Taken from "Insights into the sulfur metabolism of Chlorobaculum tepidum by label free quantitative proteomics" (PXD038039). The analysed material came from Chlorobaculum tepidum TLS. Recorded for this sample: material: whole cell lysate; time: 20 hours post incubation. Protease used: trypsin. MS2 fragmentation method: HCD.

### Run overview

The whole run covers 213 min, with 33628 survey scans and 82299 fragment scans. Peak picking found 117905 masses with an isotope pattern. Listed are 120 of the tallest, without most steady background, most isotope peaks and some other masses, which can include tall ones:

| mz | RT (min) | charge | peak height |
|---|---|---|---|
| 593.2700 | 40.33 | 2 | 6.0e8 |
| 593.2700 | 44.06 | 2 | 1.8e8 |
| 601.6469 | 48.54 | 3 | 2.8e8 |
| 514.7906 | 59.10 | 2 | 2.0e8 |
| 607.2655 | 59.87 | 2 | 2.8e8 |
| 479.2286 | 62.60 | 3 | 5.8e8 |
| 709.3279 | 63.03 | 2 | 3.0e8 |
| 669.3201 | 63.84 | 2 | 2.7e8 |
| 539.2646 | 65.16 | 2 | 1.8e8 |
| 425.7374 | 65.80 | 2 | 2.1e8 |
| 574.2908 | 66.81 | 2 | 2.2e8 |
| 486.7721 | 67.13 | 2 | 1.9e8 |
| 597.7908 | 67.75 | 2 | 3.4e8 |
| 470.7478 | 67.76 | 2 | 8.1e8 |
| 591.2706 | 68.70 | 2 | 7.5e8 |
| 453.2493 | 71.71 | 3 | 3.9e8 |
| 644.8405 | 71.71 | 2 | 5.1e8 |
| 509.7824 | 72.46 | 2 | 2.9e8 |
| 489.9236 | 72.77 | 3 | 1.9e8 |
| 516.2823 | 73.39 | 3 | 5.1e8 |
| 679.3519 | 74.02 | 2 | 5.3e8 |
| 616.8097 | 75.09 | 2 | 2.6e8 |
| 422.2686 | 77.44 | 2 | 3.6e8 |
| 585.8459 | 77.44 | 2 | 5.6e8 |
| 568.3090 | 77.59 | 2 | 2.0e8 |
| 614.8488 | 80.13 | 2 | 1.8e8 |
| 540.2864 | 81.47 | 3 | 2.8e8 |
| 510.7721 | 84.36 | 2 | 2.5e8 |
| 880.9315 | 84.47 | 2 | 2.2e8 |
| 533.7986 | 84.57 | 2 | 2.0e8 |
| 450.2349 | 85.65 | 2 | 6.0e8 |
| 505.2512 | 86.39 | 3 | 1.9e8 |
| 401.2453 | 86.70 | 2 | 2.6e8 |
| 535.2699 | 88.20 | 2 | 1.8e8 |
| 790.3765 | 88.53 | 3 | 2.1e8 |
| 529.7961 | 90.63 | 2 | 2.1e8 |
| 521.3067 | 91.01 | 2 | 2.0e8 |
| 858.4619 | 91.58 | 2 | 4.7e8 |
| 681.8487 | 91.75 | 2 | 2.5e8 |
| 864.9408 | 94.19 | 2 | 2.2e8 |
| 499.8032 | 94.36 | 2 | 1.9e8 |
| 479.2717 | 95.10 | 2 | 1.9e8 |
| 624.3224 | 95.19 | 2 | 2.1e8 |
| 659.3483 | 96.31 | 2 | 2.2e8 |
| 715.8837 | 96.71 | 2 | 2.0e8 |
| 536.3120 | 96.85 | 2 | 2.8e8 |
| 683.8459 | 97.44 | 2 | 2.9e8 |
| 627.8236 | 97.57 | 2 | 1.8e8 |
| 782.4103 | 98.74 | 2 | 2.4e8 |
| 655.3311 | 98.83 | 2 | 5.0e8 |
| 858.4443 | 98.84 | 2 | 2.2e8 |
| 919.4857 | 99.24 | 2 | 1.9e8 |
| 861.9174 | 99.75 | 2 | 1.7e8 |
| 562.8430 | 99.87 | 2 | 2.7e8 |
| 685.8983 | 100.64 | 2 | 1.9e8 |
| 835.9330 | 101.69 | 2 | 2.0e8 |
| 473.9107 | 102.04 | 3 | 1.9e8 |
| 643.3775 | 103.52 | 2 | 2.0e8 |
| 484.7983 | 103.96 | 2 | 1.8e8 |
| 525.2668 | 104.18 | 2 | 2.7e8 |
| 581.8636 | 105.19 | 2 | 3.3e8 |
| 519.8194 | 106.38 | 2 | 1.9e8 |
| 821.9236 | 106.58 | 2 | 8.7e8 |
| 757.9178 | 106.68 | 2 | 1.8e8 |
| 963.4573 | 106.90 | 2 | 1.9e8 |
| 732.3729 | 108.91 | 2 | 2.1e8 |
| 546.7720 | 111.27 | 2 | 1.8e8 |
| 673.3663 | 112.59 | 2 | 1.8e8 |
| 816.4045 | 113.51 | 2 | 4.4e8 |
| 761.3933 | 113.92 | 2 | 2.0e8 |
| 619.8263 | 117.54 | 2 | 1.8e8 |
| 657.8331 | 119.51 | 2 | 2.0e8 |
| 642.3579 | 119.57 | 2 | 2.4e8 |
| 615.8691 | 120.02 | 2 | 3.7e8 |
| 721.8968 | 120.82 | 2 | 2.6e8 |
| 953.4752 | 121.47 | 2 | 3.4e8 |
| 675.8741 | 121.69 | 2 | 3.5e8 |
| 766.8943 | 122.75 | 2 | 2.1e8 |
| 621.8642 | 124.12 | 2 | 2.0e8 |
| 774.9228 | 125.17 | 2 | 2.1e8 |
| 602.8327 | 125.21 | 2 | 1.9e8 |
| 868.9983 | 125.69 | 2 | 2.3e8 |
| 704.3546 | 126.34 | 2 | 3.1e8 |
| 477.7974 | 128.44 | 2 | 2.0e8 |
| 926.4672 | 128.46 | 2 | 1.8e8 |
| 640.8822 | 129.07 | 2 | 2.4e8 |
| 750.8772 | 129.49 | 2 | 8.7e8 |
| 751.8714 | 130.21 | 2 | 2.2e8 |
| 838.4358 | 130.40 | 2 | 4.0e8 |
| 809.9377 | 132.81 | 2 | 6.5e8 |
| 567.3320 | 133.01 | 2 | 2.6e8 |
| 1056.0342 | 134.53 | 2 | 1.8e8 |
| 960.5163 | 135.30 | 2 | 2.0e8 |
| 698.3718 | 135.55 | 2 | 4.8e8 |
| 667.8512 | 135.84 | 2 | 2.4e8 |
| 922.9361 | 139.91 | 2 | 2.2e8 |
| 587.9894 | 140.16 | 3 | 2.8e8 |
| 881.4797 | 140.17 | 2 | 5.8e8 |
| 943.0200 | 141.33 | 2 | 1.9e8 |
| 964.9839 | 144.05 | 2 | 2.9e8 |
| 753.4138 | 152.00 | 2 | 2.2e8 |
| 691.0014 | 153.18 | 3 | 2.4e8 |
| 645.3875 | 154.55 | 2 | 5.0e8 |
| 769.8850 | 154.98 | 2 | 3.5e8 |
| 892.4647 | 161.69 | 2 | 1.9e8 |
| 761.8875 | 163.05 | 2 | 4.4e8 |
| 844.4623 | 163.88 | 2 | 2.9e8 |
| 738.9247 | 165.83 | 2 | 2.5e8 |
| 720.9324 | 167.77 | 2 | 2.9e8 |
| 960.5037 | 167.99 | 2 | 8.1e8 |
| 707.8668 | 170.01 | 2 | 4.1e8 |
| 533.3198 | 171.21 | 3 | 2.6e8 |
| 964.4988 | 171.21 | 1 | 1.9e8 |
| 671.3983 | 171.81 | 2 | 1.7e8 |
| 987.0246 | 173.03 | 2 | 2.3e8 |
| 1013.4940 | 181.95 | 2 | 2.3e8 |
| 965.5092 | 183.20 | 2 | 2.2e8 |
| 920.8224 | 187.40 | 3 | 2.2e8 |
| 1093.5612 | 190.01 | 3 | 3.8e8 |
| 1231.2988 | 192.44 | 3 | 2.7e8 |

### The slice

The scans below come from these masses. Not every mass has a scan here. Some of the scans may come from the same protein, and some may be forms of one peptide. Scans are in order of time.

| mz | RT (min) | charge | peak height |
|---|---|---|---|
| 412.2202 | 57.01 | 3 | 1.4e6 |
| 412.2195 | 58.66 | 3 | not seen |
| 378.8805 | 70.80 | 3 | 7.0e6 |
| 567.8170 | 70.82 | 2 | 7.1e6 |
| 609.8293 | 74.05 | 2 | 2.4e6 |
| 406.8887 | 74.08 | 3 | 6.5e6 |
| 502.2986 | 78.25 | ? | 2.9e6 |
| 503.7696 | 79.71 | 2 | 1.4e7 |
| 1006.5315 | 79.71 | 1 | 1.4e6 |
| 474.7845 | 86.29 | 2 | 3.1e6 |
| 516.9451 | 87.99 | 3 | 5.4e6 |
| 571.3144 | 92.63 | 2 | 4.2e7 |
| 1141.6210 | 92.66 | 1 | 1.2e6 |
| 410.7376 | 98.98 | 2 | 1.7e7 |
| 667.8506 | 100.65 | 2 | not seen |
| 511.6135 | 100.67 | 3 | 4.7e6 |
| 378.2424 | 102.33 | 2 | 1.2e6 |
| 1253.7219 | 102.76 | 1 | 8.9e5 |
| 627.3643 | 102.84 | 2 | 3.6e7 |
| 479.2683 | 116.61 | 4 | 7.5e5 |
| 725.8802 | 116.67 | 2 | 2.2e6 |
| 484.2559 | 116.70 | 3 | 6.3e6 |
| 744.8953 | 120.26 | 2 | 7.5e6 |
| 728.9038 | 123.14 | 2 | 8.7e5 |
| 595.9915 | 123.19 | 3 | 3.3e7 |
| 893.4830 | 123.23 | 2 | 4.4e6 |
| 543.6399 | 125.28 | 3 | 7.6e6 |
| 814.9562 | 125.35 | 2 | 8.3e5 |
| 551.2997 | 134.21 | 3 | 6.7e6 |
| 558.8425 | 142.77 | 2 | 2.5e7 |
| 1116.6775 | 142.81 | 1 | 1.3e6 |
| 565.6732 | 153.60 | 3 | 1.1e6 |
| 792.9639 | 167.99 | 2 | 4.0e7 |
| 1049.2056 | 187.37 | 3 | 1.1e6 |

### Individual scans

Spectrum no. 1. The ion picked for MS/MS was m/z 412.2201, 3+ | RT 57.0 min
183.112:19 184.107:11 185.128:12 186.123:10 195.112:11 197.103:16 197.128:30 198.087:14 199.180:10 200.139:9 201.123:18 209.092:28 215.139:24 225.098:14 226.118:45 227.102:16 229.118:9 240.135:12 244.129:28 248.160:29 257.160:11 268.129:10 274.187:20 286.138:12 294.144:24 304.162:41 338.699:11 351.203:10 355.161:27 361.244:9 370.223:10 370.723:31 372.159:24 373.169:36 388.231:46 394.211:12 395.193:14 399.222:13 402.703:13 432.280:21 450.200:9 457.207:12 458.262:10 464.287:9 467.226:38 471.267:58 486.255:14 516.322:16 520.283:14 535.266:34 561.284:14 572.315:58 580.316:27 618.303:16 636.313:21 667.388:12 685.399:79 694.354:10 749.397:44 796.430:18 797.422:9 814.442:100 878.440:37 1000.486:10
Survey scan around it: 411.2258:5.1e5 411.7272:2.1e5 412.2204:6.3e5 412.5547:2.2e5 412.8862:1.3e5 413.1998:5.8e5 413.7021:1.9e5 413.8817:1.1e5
Peak annotations: 274.187 y2, 388.231 y3, 535.266 y4, 636.313 y5, 749.397 y6, 878.440 y7, 561.284 y9²⁺, 229.118 b2, 486.255 b4, 257.160 y2-NH3, 471.267 y4-CH4SO, 572.315 y5-CH4SO, 618.303 y5-H2O, 685.399 y6-CH4SO, 814.442 y7-CH4SO, 201.123 a2, 458.262 a4
Putative peptide: LDKELTM[Oxidation]NVR (99%)
From: Cell shape-determining protein MreB (mreB-1, Q8KEY5)

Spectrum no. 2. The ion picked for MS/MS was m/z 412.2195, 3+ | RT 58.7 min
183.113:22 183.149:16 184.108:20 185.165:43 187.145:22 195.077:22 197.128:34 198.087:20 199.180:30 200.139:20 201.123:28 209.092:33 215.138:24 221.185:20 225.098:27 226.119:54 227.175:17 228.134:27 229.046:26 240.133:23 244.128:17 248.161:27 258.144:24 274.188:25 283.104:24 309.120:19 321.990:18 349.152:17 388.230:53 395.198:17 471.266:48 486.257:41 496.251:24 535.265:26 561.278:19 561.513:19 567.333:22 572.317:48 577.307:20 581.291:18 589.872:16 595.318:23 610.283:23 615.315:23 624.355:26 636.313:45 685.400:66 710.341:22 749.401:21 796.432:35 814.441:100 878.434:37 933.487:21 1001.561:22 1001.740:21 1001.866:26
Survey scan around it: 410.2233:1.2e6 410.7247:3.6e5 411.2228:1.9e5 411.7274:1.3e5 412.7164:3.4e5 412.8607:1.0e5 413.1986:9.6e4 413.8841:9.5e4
Same precursor as scan 1, but 2 min later. Shared peaks include that scan's b4, y2, y3, y4, y5, y6, y7 and y9²⁺.
Peak annotations: 274.188 y2, 388.230 y3, 535.265 y4, 636.313 y5, 749.401 y6, 878.434 y7, 561.278 y9²⁺, 486.257 b4, 471.266 y4-CH4SO, 572.317 y5-CH4SO, 685.400 y6-CH4SO, 814.441 y7-CH4SO, 201.123 a2
Putative peptide: LDKELTM[Oxidation]NVR (99%)
From: Cell shape-determining protein MreB (mreB-1, Q8KEY5)

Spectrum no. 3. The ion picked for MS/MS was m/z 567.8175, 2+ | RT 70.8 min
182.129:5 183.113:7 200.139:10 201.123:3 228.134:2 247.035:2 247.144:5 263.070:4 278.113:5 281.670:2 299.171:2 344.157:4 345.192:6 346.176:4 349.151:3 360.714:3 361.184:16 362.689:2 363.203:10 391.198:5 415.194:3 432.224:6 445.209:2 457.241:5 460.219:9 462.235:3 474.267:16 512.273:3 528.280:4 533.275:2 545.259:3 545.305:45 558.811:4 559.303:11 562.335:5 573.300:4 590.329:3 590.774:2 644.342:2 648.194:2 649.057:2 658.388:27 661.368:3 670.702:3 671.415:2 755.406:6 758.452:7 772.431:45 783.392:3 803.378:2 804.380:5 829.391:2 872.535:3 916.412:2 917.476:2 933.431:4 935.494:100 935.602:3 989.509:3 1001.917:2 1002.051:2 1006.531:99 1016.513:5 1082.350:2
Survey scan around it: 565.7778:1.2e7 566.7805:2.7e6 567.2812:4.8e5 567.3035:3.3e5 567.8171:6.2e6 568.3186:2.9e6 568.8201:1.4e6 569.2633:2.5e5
Peak annotations: 361.184 y3, 474.267 y4, 545.305 y5, 658.388 y6, 772.431 y7, 935.494 y8, 1006.531 y9, 200.139 b2, 363.203 b3, 590.329 b5, 661.368 b6, 344.157 y3-NH3, 457.241 y4-NH3, 528.280 y5-NH3, 755.406 y7-NH3, 917.476 y8-H2O, 989.509 y9-NH3, 182.129 b2-H2O, 183.113 b2-NH3, 345.192 b3-H2O, 346.176 b3-NH3, 460.219 b4-NH3, 573.300 b5-NH3, 644.342 b6-NH3, 562.335 a5, 558.811 parent-H2O²⁺, 559.303 parent-NH3²⁺, 228.134 int NL, 278.113 int YN, 299.171 int NLA, 349.151 int AYN, 391.198 int YNL, 462.235 int AYNL
Putative peptide: KAYNLAIGER (99%)
From: Cell shape-determining protein MreB (mreB-1, Q8KEY5)

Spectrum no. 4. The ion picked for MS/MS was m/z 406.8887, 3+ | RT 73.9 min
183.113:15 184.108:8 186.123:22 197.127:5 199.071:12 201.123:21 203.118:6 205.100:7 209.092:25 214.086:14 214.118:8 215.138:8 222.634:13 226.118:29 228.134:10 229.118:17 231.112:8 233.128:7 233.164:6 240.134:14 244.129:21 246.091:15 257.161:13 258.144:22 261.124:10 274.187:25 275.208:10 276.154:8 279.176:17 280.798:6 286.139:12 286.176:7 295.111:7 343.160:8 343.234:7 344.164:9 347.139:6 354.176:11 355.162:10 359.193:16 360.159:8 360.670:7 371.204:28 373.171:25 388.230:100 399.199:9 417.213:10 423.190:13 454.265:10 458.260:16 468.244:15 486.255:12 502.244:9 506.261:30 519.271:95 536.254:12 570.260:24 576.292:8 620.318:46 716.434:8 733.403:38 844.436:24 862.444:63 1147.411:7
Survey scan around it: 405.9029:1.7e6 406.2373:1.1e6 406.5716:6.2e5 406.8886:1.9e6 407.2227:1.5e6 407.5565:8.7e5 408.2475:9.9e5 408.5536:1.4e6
Compared with scan 2, the neutral mass is about 15.99 Da lighter. Recurring here: scan 2's b4, y2 and y3. Shifted by that mass: that scan's y4 to 519.271, y5 to 620.318, y6 to 733.403, y7 to 862.444.
Peak annotations: 274.187 y2, 388.230 y3, 519.271 y4, 620.318 y5, 733.403 y6, 862.444 y7, 229.118 b2, 486.255 b4, 257.161 y2-NH3, 371.204 y3-NH3, 502.244 y4-NH3, 844.436 y7-H2O, 468.244 b4-H2O, 201.123 a2, 458.260 a4, 186.123 int NV-CO, 197.127 int LT-H2O, 214.118 int NV, 215.138 int LT, 240.134 int KE-H2O, 244.129 int DK, 246.091 int MN, 258.144 int KE, 347.139 int TMN, 355.162 int DKE-H2O, 373.171 int DKE
Putative peptide: LDKELTMNVR (99%)
From: Cell shape-determining protein MreB (mreB-1, Q8KEY5)

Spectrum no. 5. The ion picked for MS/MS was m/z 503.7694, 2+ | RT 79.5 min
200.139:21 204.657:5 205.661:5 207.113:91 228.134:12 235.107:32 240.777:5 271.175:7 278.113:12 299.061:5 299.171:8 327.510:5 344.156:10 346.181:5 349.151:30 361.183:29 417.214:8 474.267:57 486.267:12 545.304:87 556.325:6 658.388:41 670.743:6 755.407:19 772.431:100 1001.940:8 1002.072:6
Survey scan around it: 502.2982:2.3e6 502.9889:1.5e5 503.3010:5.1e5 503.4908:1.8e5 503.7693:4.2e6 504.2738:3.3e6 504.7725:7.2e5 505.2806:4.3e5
Compared with scan 3, the neutral mass is about 128.10 Da lighter. Shared peaks include that scan's y3, y4, y5, y6 and y7. Moved by the same mass: scan 3's b3 to 235.107 (b2 here).
Peak annotations: 361.183 y3, 474.267 y4, 545.304 y5, 658.388 y6, 772.431 y7, 235.107 b2, 349.151 b3, 344.156 y3-NH3, 755.407 y7-NH3, 207.113 a2, 200.139 int NL-CO, 228.134 int NL, 278.113 int YN, 299.171 int NLA
Putative peptide: AYNLAIGER (99%)
From: Cell shape-determining protein MreB (mreB-1, Q8KEY5)

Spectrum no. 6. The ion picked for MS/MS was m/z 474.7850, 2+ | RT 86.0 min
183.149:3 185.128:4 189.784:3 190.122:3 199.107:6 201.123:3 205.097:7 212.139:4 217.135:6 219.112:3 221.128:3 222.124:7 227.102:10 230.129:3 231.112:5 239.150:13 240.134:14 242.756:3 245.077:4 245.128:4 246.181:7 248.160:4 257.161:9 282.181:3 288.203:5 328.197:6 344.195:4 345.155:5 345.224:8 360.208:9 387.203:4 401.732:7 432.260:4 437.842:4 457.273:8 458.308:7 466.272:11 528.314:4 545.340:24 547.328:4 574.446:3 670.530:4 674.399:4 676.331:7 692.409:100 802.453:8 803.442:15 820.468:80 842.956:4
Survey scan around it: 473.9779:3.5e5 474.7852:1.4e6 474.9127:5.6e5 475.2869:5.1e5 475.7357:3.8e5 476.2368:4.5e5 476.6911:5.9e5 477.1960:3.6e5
Peak annotations: 288.203 y2, 345.224 y3, 458.308 y4, 545.340 y5, 692.409 y6, 820.468 y7, 257.161 b2, 328.197 y3-NH3, 528.314 y5-NH3, 674.399 y6-H2O, 802.453 y7-H2O, 803.442 y7-NH3, 401.732 y7-H2O²⁺, 239.150 b2-H2O, 240.134 b2-NH3, 387.203 b3-NH3, 466.272 parent-NH3²⁺, 201.123 int SL
Putative peptide: KQFSLGIR (99%)
From: Cell shape-determining protein MreB (mreB-1, Q8KEY5)

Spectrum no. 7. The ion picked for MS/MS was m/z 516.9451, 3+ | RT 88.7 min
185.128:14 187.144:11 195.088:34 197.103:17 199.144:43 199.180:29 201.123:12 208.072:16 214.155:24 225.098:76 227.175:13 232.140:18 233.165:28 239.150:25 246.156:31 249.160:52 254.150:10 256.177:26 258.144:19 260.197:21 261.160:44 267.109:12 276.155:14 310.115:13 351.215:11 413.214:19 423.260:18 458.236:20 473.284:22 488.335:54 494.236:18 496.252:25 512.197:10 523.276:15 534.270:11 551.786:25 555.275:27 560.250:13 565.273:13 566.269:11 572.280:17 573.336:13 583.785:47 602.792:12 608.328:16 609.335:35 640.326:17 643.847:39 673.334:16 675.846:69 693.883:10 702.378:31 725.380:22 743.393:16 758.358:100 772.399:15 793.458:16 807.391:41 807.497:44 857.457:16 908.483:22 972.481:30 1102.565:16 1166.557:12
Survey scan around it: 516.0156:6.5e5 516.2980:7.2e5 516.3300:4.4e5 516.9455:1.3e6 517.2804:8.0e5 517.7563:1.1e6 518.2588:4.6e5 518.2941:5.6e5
Peak annotations: 276.155 y2, 413.214 y3, 560.250 y4, 673.334 y5, 857.457 y7, 972.481 y8, 555.275 y9²⁺, 1166.557 y10, 583.785 y10²⁺, 640.326 y11²⁺, 675.846 y12²⁺, 725.380 y13²⁺, 199.144 b2, 258.144 y2-H2O, 496.252 y4-CH4SO, 609.335 y5-CH4SO, 793.458 y7-CH4SO, 908.483 y8-CH4SO, 523.276 y9-CH4SO²⁺, 1102.565 y10-CH4SO, 551.786 y10-CH4SO²⁺, 608.328 y11-CH4SO²⁺, 643.847 y12-CH4SO²⁺, 310.115 int GHD
Putative peptide: VVAIGHDALLM[Oxidation]HEK (99%)
From: Cell shape-determining protein MreB (mreB-1, Q8KEY5)

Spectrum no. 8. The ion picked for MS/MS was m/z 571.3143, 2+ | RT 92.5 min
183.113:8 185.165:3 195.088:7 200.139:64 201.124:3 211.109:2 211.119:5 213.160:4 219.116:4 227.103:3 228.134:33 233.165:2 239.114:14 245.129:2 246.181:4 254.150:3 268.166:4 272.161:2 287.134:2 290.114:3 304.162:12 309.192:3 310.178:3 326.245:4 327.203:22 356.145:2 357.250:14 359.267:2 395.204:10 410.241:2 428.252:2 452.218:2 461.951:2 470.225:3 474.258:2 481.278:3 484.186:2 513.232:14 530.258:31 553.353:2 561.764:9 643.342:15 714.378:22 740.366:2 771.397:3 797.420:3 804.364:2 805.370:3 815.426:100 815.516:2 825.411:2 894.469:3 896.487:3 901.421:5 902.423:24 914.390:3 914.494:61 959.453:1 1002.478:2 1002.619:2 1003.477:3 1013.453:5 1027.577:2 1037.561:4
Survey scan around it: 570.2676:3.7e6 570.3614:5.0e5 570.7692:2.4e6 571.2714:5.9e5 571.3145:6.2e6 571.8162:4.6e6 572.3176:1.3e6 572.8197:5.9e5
Peak annotations: 304.162 y2, 530.258 y4, 643.342 y5, 714.378 y6, 815.426 y7, 914.494 y8, 1027.577 y9, 228.134 b2, 327.203 b3, 428.252 b4, 287.134 y2-NH3, 513.232 y4-NH3, 797.420 y7-H2O, 896.487 y8-H2O, 211.109 b2-NH3, 309.192 b3-H2O, 310.178 b3-NH3, 410.241 b4-H2O, 481.278 b5-H2O, 200.139 a2, 183.113 int VT-H2O, 185.165 int LV-CO, 201.124 int VT, 213.160 int LV, 227.103 int PE, 254.150 int VTA-H2O, 272.161 int VTA, 356.145 int PEE
Putative peptide: NLVTALPEER (99%)
From: Cell shape-determining protein MreB (mreB-1, Q8KEY5)

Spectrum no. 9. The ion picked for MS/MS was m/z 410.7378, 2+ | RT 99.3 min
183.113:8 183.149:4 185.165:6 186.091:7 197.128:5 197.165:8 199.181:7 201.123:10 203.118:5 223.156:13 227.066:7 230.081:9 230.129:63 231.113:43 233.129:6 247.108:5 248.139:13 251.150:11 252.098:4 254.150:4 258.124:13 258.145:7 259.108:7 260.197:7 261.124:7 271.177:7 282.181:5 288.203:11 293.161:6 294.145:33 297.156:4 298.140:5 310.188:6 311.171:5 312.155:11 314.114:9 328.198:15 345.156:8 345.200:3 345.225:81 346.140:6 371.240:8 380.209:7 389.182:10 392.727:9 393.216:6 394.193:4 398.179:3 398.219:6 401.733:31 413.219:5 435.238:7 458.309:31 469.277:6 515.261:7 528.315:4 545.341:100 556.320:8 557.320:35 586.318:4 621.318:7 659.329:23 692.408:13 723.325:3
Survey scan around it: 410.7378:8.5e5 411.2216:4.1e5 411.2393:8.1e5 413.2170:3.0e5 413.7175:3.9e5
Against scan 6, the neutral mass is about 128.09 Da lighter. Recurring here: that scan's y2, y3, y4, y5 and y6.
Peak annotations: 288.203 y2, 345.225 y3, 458.309 y4, 545.341 y5, 692.408 y6, 271.177 y2-NH3, 328.198 y3-NH3, 528.315 y5-NH3, 258.124 b2-H2O, 259.108 b2-NH3, 345.156 b3-H2O, 346.140 b3-NH3, 515.261 b5-H2O, 248.139 a2, 401.733 parent-H2O²⁺, 183.113 int SL-H2O, 201.123 int SL, 258.145 int SLG
Putative peptide: QFSLGIR (99%)
From: Cell shape-determining protein MreB (mreB-1, Q8KEY5)

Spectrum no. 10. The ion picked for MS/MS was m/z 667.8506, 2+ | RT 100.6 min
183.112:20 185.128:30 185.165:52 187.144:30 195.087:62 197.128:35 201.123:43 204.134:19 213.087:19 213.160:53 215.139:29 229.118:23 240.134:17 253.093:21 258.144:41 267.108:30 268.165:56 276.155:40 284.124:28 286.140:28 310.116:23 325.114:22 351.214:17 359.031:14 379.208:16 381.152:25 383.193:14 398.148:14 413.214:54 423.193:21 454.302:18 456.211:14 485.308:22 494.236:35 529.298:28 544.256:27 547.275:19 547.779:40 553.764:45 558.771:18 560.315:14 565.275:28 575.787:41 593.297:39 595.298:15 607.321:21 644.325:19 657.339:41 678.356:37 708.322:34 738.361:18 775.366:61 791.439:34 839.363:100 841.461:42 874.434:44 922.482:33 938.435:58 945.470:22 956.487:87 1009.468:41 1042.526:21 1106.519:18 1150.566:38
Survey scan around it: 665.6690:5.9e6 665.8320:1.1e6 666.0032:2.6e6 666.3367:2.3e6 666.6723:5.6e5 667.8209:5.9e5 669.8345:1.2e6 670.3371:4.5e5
Peak annotations: 276.155 y2, 413.214 y3, 544.256 y4, 657.339 y5, 841.461 y7, 956.487 y8, 547.275 y9²⁺, 1150.566 y10, 575.787 y10²⁺, 185.128 b2, 379.208 b4, 494.236 b5, 565.275 b6, 678.356 b7, 791.439 b8, 922.482 b9, 258.144 y2-H2O, 351.214 a4, 310.116 int GHD, 381.152 int GHDA, 398.148 int MHE
Putative peptide: AIGHDALLMHEK (99%)
From: Cell shape-determining protein MreB (mreB-1, Q8KEY5)

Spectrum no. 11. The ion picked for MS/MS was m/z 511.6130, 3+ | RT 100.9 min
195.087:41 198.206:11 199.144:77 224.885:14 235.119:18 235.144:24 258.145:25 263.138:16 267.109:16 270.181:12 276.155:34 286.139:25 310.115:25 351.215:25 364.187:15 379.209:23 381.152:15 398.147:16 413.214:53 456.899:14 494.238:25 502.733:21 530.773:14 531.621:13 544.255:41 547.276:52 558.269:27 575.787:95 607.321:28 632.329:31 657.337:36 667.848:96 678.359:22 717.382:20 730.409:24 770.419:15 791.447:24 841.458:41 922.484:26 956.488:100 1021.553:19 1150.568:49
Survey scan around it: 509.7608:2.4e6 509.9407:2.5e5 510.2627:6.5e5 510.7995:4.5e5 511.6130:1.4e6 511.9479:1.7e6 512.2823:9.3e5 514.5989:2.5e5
Against scan 7, this peptide measures about 16.00 Da lighter. Recurring here: that scan's b2, y2 and y3. Shifted by that mass, divided by the ion's charge: that scan's y4 to 544.255, y5 to 657.337, y7 to 841.458, y8 to 956.488, y9²⁺ to 547.276.
Peak annotations: 276.155 y2, 413.214 y3, 544.255 y4, 657.337 y5, 770.419 y6, 841.458 y7, 956.488 y8, 547.276 y9²⁺, 1150.568 y10, 575.787 y10²⁺, 632.329 y11²⁺, 667.848 y12²⁺, 717.382 y13²⁺, 199.144 b2, 270.181 b3, 258.145 y2-H2O, 195.087 int GH, 267.109 int HE, 310.115 int GHD, 379.209 int AIGH, 381.152 int GHDA, 398.147 int MHE
Putative peptide: VVAIGHDALLMHEK (99%)
From: Cell shape-determining protein MreB (mreB-1, Q8KEY5)

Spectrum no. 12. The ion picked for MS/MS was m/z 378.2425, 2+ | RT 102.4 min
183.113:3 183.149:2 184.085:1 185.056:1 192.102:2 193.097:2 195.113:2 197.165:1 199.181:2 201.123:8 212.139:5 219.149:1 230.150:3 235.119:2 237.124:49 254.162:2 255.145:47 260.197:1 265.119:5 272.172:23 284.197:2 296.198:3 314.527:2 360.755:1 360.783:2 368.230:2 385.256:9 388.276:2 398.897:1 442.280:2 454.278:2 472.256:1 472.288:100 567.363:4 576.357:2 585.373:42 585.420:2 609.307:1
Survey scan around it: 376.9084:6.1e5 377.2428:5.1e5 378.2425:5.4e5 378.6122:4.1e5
Peak annotations: 230.150 y2, 472.288 y4, 585.373 y5, 284.197 b3, 212.139 y2-H2O, 454.278 y4-H2O, 567.363 y5-H2O
Putative peptide: GLINKT[Dehydrated]K (65%)
From: Cell shape-determining protein MreB (mreB-1, Q8KEY5), if the peptide is right

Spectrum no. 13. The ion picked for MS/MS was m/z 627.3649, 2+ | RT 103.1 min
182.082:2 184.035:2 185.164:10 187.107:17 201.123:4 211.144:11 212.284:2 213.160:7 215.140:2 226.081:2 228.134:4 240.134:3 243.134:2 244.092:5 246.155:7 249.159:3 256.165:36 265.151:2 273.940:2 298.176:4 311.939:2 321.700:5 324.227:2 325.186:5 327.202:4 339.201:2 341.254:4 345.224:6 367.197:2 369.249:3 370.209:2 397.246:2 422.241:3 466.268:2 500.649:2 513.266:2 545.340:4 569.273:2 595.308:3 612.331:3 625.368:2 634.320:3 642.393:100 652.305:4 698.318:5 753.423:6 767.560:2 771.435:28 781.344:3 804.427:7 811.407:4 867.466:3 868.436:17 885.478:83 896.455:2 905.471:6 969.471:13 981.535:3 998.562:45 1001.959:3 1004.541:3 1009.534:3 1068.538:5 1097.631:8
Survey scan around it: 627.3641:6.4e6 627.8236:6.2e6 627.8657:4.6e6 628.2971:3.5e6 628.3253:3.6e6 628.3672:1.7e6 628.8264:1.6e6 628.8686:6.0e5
Peak annotations: 246.155 y2, 345.224 y3, 545.340 y5, 642.393 y6, 321.700 y6²⁺, 771.435 y7, 885.478 y8, 998.562 y9, 1097.631 y10, 256.165 b3, 369.249 b4, 612.331 b6, 625.368 y6-NH3, 753.423 y7-H2O, 867.466 y8-H2O, 981.535 y9-NH3, 466.268 b5-NH3, 595.308 b6-NH3, 341.254 a4, 185.164 int VL-CO, 201.123 int SI, 213.160 int VL, 226.081 int NE-H2O, 228.134 int LN, 244.092 int NE, 298.176 int PSI, 327.202 int VLN, 397.246 int PSIV
Putative peptide: GVVLNEPSIVAR (99%)
From: Cell shape-determining protein MreB (mreB-1, Q8KEY5)
Further peaks fit a co-eluting peptide: SVVTGIEM[Oxidation]FQK, charge 2, m/z 627.82; its peaks: 187.107 b2, 422.241 y3, 569.273 y4, 698.318 y5, 969.471 y8, 1068.538 y9

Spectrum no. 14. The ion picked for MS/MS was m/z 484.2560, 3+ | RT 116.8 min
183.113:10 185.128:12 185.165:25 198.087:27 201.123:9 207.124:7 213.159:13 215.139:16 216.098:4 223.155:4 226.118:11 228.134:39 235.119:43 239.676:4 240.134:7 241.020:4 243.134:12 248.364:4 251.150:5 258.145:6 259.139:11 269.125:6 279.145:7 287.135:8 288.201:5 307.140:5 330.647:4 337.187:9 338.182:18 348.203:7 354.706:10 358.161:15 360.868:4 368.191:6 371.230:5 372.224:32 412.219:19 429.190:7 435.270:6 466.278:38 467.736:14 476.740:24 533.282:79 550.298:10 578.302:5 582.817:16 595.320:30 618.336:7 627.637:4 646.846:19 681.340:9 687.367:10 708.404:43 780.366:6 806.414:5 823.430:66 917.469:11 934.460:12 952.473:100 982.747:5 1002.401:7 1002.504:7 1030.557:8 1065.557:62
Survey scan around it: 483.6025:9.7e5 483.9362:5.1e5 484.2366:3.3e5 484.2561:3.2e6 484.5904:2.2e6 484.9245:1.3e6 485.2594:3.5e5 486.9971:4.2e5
Peak annotations: 338.182 y2, 466.278 y3, 595.320 y4, 708.404 y5, 354.706 y5²⁺, 823.430 y6, 412.219 y6²⁺, 952.473 y7, 476.740 y7²⁺, 1065.557 y8, 533.282 y8²⁺, 582.817 y9²⁺, 618.336 y10²⁺, 646.846 y11²⁺, 216.098 b3, 287.135 b4, 934.460 y7-H2O, 467.736 y7-H2O²⁺, 198.087 b3-H2O, 269.125 b4-H2O, 368.191 b5-H2O, 259.139 a4, 185.165 int VL-CO, 213.159 int VL, 215.139 int LE-CO, 228.134 int GAV, 240.134 int EK-H2O, 243.134 int LE, 258.145 int EK, 358.161 int LED, 371.230 int LEK
Putative peptide: GTGAVLEDLEKYR (99%)
From: Cell shape-determining protein MreB (mreB-1, Q8KEY5)

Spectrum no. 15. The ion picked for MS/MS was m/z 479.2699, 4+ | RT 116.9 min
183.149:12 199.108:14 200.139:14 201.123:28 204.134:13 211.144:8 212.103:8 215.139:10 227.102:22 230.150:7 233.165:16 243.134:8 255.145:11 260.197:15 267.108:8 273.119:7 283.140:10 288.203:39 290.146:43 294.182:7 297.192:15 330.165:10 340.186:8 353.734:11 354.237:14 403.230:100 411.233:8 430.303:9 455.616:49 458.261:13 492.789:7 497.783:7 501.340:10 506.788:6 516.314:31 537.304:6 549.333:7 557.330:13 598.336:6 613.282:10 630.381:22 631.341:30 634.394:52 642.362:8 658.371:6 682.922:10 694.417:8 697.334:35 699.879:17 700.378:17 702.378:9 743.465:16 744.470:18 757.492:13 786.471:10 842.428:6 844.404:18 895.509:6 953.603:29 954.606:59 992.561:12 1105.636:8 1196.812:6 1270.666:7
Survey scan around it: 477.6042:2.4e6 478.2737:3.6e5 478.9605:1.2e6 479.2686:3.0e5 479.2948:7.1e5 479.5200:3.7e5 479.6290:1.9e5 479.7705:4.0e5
Peak annotations: 290.146 y2, 403.230 y3, 516.314 y4, 631.341 y5, 702.378 y6, 458.261 b4, 557.330 b5, 658.371 b6, 786.471 b7, 506.788 b9²⁺, 642.362 b12²⁺, 699.879 b13²⁺, 273.119 y2-NH3, 199.108 b2-NH3, 497.783 b9-H2O²⁺, 598.336 b11-NH3²⁺, 330.165 int SLE, 340.186 int PEL, 613.282 int PELSAD, 700.378 b13²⁺ M+1
Putative peptide: KSLEVTKPELSADILDR (99%)
From: Cell shape-determining protein MreB (mreB-1, Q8KEY5)
Further peaks fit a co-eluting peptide: APGGAKPLIEAGLLK, charge 3, m/z 478.96; its peaks: 260.197 y2, 283.140 b4, 430.303 y4, 501.340 y5, 630.381 y6, 743.465 y7, 953.603 y9

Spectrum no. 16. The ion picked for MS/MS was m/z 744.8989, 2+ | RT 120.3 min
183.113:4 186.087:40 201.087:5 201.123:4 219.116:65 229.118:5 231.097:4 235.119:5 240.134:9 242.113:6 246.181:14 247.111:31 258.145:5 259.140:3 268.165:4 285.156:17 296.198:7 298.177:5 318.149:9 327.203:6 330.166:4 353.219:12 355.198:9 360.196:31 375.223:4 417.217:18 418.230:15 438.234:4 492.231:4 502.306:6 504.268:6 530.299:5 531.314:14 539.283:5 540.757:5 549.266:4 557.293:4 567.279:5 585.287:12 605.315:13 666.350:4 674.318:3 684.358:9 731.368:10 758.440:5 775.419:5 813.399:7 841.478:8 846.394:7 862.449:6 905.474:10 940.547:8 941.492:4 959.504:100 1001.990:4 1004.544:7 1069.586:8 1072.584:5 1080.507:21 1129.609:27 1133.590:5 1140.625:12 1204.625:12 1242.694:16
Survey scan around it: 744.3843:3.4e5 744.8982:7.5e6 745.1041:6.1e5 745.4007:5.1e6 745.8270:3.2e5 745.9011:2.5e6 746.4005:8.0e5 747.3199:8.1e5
Peak annotations: 375.223 y3, 504.268 y4, 605.315 y5, 775.419 y7, 862.449 y8, 959.504 y9, 1072.584 y10, 1129.609 y11, 1242.694 y12, 247.111 b2, 360.196 b3, 417.217 b4, 530.299 b5, 258.145 y2-H2O, 941.492 y9-H2O, 183.113 b2-CH4SO, 296.198 b3-CH4SO, 353.219 b4-CH4SO, 219.116 a2, 502.306 a5, 201.123 int EV-CO, 229.118 int EV, 231.097 int TE, 242.113 int PSG, 268.165 int GIP, 298.177 int IPS, 330.166 int TEV, 355.198 int GIPS, 585.287 int PSGITE
Putative peptide: M[Oxidation]VIGIPSGITEVEK (99%)
From: Cell shape-determining protein MreB (mreB-1, Q8KEY5)
Further peaks fit a co-eluting peptide: ANVAEVM[Oxidation]NIIGDVK, charge 2, m/z 744.89; its peaks: 186.087 b2, 246.181 y2, 285.156 b3, 418.230 y4, 531.314 y5, 758.440 y7, 905.474 y8, 1004.544 y9, 1133.590 y10, 1204.625 y11

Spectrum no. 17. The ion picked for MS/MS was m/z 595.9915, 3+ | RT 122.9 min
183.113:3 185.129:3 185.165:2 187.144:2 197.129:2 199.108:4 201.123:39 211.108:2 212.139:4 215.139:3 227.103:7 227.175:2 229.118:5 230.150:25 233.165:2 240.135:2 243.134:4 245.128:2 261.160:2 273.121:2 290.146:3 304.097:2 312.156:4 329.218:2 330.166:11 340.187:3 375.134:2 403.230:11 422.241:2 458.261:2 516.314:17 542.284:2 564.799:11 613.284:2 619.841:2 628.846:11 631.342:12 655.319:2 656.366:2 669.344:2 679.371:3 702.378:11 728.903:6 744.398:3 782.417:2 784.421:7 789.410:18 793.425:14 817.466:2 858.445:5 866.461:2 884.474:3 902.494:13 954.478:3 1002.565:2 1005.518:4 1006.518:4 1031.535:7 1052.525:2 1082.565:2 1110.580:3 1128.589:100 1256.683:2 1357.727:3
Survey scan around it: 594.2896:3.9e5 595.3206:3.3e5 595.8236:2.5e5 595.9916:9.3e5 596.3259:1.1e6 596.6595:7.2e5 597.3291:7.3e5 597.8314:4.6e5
Relative to scan 15, this peptide measures about 128.10 Da lighter. The peaks in common include scan 15's y2, y3, y4, y5 and y6. Moved by the same mass: that scan's b4 to 330.166 (b3 here).
Peak annotations: 290.146 y2, 403.230 y3, 516.314 y4, 631.342 y5, 702.378 y6, 789.410 y7, 902.494 y8, 1031.535 y9, 1128.589 y10, 564.799 y10²⁺, 1256.683 y11, 628.846 y11²⁺, 1357.727 y12, 679.371 y12²⁺, 728.903 y13²⁺, 793.425 y14²⁺, 201.123 b2, 330.166 b3, 884.474 b8, 273.121 y2-NH3, 1110.580 y10-H2O, 619.841 y11-H2O²⁺, 784.421 y14-H2O²⁺, 183.113 b2-H2O, 312.156 b3-H2O, 866.461 b8-H2O, 199.108 int PE-CO, 211.108 int EV-H2O, 212.139 int TK-H2O, 215.139 int LE-CO, 227.103 int PE, 227.175 int IL, 229.118 int EV, 230.150 int TK, 243.134 int LE, 329.218 int VTK, 340.187 int PEL, 458.261 int EVTK, 613.284 int PELSAD
Putative peptide: SLEVTKPELSADILDR (99%)
From: Cell shape-determining protein MreB (mreB-1, Q8KEY5)

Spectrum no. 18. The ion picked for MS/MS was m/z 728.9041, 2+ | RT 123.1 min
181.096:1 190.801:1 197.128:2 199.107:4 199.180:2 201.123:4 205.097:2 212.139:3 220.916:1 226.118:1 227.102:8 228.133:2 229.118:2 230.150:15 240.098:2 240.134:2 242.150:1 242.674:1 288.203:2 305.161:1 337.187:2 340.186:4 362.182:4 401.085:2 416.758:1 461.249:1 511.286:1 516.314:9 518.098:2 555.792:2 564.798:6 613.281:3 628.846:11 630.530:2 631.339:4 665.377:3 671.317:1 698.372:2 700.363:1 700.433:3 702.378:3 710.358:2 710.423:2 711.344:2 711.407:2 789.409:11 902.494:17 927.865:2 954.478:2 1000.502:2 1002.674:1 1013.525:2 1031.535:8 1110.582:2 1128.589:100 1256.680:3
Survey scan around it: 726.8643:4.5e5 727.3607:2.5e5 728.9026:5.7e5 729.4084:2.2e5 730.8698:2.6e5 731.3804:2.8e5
Compared with scan 17, this peptide measures about 329.16 Da lighter. Shared peaks include that scan's y6, y7, y8, y9, y10, y10²⁺, y11 and y11²⁺.
Peak annotations: 516.314 y4, 631.339 y5, 702.378 y6, 789.409 y7, 902.494 y8, 1031.535 y9, 1128.589 y10, 564.798 y10²⁺, 1256.680 y11, 628.846 y11²⁺, 201.123 b2, 1013.525 y9-H2O, 1110.582 y10-H2O, 555.792 y10-H2O²⁺, 199.107 int PE-CO, 212.139 int TK-H2O, 227.102 int PE, 229.118 int DI, 230.150 int TK, 340.186 int PEL, 613.281 int PELSAD
Putative peptide: VTKPELSADILDR (99%)
From: Cell shape-determining protein MreB (mreB-1, Q8KEY5)

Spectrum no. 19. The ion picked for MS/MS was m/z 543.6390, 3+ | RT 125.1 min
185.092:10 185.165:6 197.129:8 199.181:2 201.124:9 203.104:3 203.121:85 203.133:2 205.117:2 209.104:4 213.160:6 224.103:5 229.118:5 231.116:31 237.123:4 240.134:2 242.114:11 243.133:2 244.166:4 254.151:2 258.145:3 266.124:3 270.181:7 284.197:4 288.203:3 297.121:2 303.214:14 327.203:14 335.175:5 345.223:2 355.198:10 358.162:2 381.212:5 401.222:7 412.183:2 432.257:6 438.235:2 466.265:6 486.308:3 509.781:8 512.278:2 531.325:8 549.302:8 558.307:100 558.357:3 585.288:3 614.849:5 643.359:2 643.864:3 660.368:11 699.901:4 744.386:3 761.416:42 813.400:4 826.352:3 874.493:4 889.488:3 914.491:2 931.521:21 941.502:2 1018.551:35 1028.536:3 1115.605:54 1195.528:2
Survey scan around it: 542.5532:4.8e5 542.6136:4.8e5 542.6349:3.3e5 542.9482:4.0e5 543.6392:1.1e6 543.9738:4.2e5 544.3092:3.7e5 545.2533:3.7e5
Peak annotations: 303.214 y2, 432.257 y3, 531.325 y4, 660.368 y5, 761.416 y6, 381.212 y6²⁺, 874.493 y7, 931.521 y8, 466.265 y8²⁺, 1018.551 y9, 509.781 y9²⁺, 1115.605 y10, 558.307 y10²⁺, 614.849 y11²⁺, 643.359 y12²⁺, 699.901 y13²⁺, 231.116 b2, 401.222 b4, 744.386 y6-NH3, 914.491 y8-NH3, 549.302 y10-H2O²⁺, 203.121 a2, 185.092 int PS, 185.165 int VI-CO, 201.124 int EV-CO, 213.160 int VI, 224.103 int PSG-H2O, 229.118 int EV, 240.134 int EK-H2O, 242.114 int PSG, 258.145 int EK, 270.181 int VIG, 284.197 int IGI, 355.198 int GIPS, 358.162 int EVE, 585.288 int PSGITE, 643.864 y12²⁺ M+1
Putative peptide: MVIGIPSGITEVEKR (99%)
From: Cell shape-determining protein MreB (mreB-1, Q8KEY5)

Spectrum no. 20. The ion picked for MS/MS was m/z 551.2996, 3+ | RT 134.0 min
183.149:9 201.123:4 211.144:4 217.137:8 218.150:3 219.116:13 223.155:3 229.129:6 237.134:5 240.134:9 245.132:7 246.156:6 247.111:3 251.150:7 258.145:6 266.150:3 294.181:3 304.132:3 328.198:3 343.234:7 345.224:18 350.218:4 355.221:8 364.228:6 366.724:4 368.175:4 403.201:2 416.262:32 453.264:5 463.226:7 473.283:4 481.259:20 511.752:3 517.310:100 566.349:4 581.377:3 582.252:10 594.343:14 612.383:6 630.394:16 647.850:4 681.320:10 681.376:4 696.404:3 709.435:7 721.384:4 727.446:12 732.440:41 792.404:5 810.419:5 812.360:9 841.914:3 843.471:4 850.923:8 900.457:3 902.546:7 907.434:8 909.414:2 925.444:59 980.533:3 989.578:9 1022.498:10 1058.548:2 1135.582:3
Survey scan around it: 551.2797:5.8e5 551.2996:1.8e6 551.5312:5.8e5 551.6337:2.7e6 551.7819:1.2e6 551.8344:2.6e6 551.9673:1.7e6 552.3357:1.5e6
Peak annotations: 246.156 y2, 345.224 y3, 416.262 y4, 517.310 y5, 630.394 y6, 727.446 y7, 364.228 y7²⁺, 1058.548 y10, 245.132 b2, 481.259 b4, 594.343 b5, 681.376 b6, 810.419 b7, 925.444 b8, 463.226 b8²⁺, 1022.498 b9, 511.752 b9²⁺, 1135.582 b10, 229.129 y2-NH3, 328.198 y3-NH3, 612.383 y6-H2O, 709.435 y7-H2O, 355.221 y7-H2O²⁺, 792.404 b7-H2O, 907.434 b8-H2O, 217.137 a2, 453.264 a4, 566.349 a5, 183.149 int PL-CO, 201.123 int IS, 211.144 int PL, 223.155 int HI-CO, 237.134 int VH, 251.150 int HI, 350.218 int VHI, 368.175 int MVH
Putative peptide: LMVHISEDPLTAVAR (99%)
From: Cell shape-determining protein MreB (mreB-1, Q8KEY5)
Further peaks fit a co-eluting peptide: M[Oxidation]VGVVGSDFGKEHFDLLHAK, charge 4, m/z 551.28; its peaks: 218.150 y2, 247.111 b2, 304.132 b3, 403.201 b4, 581.377 y5, 696.404 y6, 843.471 y7, 980.533 y8

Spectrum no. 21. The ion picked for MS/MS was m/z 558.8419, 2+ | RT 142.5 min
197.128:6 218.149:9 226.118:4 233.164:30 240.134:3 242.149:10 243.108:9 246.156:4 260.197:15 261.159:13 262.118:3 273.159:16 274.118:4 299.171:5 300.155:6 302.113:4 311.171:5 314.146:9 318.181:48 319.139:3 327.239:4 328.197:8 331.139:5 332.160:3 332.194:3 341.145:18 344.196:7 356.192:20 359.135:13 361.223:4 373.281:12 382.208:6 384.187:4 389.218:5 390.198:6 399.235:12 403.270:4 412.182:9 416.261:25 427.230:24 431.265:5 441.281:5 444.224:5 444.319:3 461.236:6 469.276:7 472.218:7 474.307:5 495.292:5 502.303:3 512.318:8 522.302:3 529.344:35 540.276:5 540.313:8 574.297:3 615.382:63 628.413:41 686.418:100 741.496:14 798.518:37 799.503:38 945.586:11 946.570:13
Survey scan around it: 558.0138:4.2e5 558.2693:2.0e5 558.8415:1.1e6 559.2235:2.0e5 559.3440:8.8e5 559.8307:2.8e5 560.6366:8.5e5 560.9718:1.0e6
Peak annotations: 260.197 y2, 373.281 y3, 444.319 y4, 615.382 y7, 686.418 y8, 799.503 y9, 946.570 y10, 318.181 b3, 431.265 b4, 502.303 b5, 403.270 a4, 474.307 a5, 242.149 int LAG, 243.108 int AGGG, 299.171 int LAGG, 332.194 int FLA, 389.218 int FLAG
Putative peptide: GLFLAGGGALIK (99%)
From: Cell shape-determining protein MreB (mreB-1, Q8KEY5)
Further peaks fit a co-eluting peptide: GNFGLVLGIAR, charge 2, m/z 558.83; its peaks: 246.156 y2, 319.139 b3, 416.261 y4, 529.344 y5, 628.413 y6, 741.496 y7, 798.518 y8, 945.586 y9

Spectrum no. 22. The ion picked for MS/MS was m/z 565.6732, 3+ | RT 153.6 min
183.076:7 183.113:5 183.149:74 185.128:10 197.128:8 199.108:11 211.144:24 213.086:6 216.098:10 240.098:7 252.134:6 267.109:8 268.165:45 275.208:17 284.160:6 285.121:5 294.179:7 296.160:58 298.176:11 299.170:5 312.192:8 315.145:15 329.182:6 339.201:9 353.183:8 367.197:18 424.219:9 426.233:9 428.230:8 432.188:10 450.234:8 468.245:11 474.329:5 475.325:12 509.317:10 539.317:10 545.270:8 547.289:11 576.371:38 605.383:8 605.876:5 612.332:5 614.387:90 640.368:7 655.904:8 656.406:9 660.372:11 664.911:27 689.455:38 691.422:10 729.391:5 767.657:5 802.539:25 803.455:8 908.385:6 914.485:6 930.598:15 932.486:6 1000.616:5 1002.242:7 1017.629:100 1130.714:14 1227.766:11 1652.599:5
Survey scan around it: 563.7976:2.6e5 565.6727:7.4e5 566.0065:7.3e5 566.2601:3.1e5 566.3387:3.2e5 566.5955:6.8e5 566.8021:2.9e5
Peak annotations: 275.208 y2, 475.325 y4, 576.371 y5, 689.455 y6, 802.539 y7, 930.598 y8, 1017.629 y9, 509.317 y9²⁺, 1130.714 y10, 1227.766 y11, 614.387 y11²⁺, 664.911 y12²⁺, 183.076 b2, 296.160 b3, 367.197 b4, 468.245 b5, 605.383 y11-H2O²⁺, 605.876 y11-NH3²⁺, 655.904 y12-H2O²⁺, 691.422 y13-H2O²⁺, 450.234 b5-H2O, 547.289 b6-H2O, 660.372 b7-H2O, 268.165 a3, 339.201 a4, 183.149 int PI-CO, 185.128 int AI, 199.108 int TP, 211.144 int PI, 216.098 int SQ, 294.179 int TPI-H2O, 298.176 int PIS, 312.192 int TPI, 329.182 int ISQ, 426.233 int PISQ, 539.317 int PISQI, 656.406 y12-H2O²⁺ M+1
Putative peptide: [Glu->pyro-Glu]-EAIATPISQIITSIKK (60%)
From: Cell shape-determining protein MreB (mreB-1, Q8KEY5), if the peptide is right

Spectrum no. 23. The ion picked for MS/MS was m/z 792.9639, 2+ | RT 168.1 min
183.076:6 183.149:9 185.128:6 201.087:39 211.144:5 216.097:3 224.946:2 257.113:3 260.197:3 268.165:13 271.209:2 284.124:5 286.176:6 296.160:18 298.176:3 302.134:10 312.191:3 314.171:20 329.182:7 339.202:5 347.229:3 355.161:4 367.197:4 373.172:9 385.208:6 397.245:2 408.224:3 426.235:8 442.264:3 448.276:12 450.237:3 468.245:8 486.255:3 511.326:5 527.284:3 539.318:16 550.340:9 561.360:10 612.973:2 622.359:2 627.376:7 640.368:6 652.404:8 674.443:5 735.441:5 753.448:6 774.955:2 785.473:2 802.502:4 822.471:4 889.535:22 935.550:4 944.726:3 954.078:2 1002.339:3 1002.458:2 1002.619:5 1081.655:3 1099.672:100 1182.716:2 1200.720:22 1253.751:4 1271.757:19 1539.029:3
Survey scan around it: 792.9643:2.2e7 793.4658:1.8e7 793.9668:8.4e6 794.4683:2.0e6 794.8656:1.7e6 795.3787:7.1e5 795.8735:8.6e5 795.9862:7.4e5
Peak annotations: 260.197 y2, 347.229 y3, 448.276 y4, 561.360 y5, 674.443 y6, 802.502 y7, 889.535 y8, 1002.619 y9, 1099.672 y10, 550.340 y10²⁺, 1200.720 y11, 1271.757 y12, 201.087 b2, 314.171 b3, 385.208 b4, 486.255 b5, 785.473 y7-NH3, 1081.655 y10-H2O, 1182.716 y11-H2O, 1253.751 y12-H2O, 627.376 y12-H2O²⁺, 183.076 b2-H2O, 296.160 b3-H2O, 367.197 b4-H2O, 468.245 b5-H2O, 286.176 a3, 183.149 int PI-CO, 185.128 int AI, 211.144 int PI, 216.097 int SQ, 298.176 int PIS, 312.191 int TPI, 329.182 int ISQ, 426.235 int PISQ, 442.264 int ISQI, 539.318 int PISQI, 652.404 int PISQII
Putative peptide: EAIATPISQIITSIK (99%)
From: Cell shape-determining protein MreB (mreB-1, Q8KEY5)

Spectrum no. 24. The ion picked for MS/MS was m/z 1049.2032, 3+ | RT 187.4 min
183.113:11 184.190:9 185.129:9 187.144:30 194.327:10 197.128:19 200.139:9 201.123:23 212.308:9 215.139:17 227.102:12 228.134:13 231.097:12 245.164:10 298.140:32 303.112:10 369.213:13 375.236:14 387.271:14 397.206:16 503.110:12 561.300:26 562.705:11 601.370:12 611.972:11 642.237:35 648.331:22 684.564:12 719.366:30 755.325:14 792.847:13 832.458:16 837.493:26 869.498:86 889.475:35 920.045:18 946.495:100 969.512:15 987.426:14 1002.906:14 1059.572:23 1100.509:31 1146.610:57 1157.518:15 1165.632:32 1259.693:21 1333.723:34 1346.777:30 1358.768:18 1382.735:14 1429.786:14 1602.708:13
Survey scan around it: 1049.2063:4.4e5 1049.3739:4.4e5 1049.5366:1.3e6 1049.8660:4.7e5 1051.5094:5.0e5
Peak annotations: 375.236 y3, 561.300 y5, 648.331 y6, 719.366 y7, 832.458 y8, 889.475 y9, 946.495 y10, 1059.572 y11, 1146.610 y12, 1259.693 y13, 1358.768 y14, 1429.786 y15, 227.102 b2, 987.426 b9, 1100.509 b10, 1157.518 b11, 1602.708 b16, 642.237 b6-H2O, 755.325 b7-H2O, 183.113 int IS-H2O, 185.129 int IA, 201.123 int IS, 228.134 int IGG, 231.097 int TE, 303.112 int MGN
Putative peptide: EPMGNMIVDIGGGTTEIAVISLGGIASGESLR via the M+1 peak (99%)
From: Cell shape-determining protein MreB (mreB-1, Q8KEY5)

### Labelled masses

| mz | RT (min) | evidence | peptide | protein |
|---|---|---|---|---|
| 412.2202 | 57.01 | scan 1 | LDKELTM[Oxidation]NVR | mreB-1 |
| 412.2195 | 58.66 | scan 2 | LDKELTM[Oxidation]NVR | mreB-1 |
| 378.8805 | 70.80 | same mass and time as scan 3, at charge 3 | KAYNLAIGER | mreB-1 |
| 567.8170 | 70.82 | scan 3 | KAYNLAIGER | mreB-1 |
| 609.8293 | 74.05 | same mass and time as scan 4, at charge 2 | LDKELTMNVR | mreB-1 |
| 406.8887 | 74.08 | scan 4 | LDKELTMNVR | mreB-1 |
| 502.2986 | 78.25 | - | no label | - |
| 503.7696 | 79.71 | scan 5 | AYNLAIGER | mreB-1 |
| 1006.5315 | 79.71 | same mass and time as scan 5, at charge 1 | AYNLAIGER | mreB-1 |
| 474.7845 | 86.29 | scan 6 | KQFSLGIR | mreB-1 |
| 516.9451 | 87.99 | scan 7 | VVAIGHDALLM[Oxidation]HEK | mreB-1 |
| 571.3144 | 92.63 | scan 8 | NLVTALPEER | mreB-1 |
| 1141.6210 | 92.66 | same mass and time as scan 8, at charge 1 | NLVTALPEER | mreB-1 |
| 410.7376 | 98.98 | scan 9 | QFSLGIR | mreB-1 |
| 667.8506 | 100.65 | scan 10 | AIGHDALLMHEK | mreB-1 |
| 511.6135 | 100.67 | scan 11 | VVAIGHDALLMHEK | mreB-1 |
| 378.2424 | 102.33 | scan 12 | GLINKT[Dehydrated]K (uncertain) | mreB-1, if the peptide is right |
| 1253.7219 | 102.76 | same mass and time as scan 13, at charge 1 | GVVLNEPSIVAR | mreB-1 |
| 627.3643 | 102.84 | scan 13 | GVVLNEPSIVAR | mreB-1 |
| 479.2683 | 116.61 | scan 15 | KSLEVTKPELSADILDR | mreB-1 |
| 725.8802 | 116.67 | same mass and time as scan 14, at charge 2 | GTGAVLEDLEKYR | mreB-1 |
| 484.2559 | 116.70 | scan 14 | GTGAVLEDLEKYR | mreB-1 |
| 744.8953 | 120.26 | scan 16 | M[Oxidation]VIGIPSGITEVEK | mreB-1 |
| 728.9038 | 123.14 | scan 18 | VTKPELSADILDR | mreB-1 |
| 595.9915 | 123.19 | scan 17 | SLEVTKPELSADILDR | mreB-1 |
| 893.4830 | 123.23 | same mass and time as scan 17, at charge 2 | SLEVTKPELSADILDR | mreB-1 |
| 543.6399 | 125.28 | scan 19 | MVIGIPSGITEVEKR | mreB-1 |
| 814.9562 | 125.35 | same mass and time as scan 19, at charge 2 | MVIGIPSGITEVEKR | mreB-1 |
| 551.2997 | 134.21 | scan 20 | LMVHISEDPLTAVAR | mreB-1 |
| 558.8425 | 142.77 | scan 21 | GLFLAGGGALIK | mreB-1 |
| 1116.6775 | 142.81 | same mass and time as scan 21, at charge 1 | GLFLAGGGALIK | mreB-1 |
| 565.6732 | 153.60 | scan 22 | [Glu->pyro-Glu]-EAIATPISQIITSIKK (uncertain) | mreB-1, if the peptide is right |
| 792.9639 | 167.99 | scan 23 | EAIATPISQIITSIK | mreB-1 |
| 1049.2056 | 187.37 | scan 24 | EPMGNMIVDIGGGTTEIAVISLGGIASGESLR via the M+1 peak | mreB-1 |

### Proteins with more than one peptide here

- Scans 1, 2, 3, 4, 5, 6, 7, 8, 9, 10, 11, 13, 14, 15, 16, 17, 18, 19, 20, 21, 23 and 24: 19 peptides of Cell shape-determining protein MreB (mreB-1, Q8KEY5). These scans cover residues 28-39, 46-59, 94-101, 103-117, 150-181, 197-206, 221-230, 233-242, 251-294 and 306-333 of its 342 residues. Scans 12 and 22 may belong here too.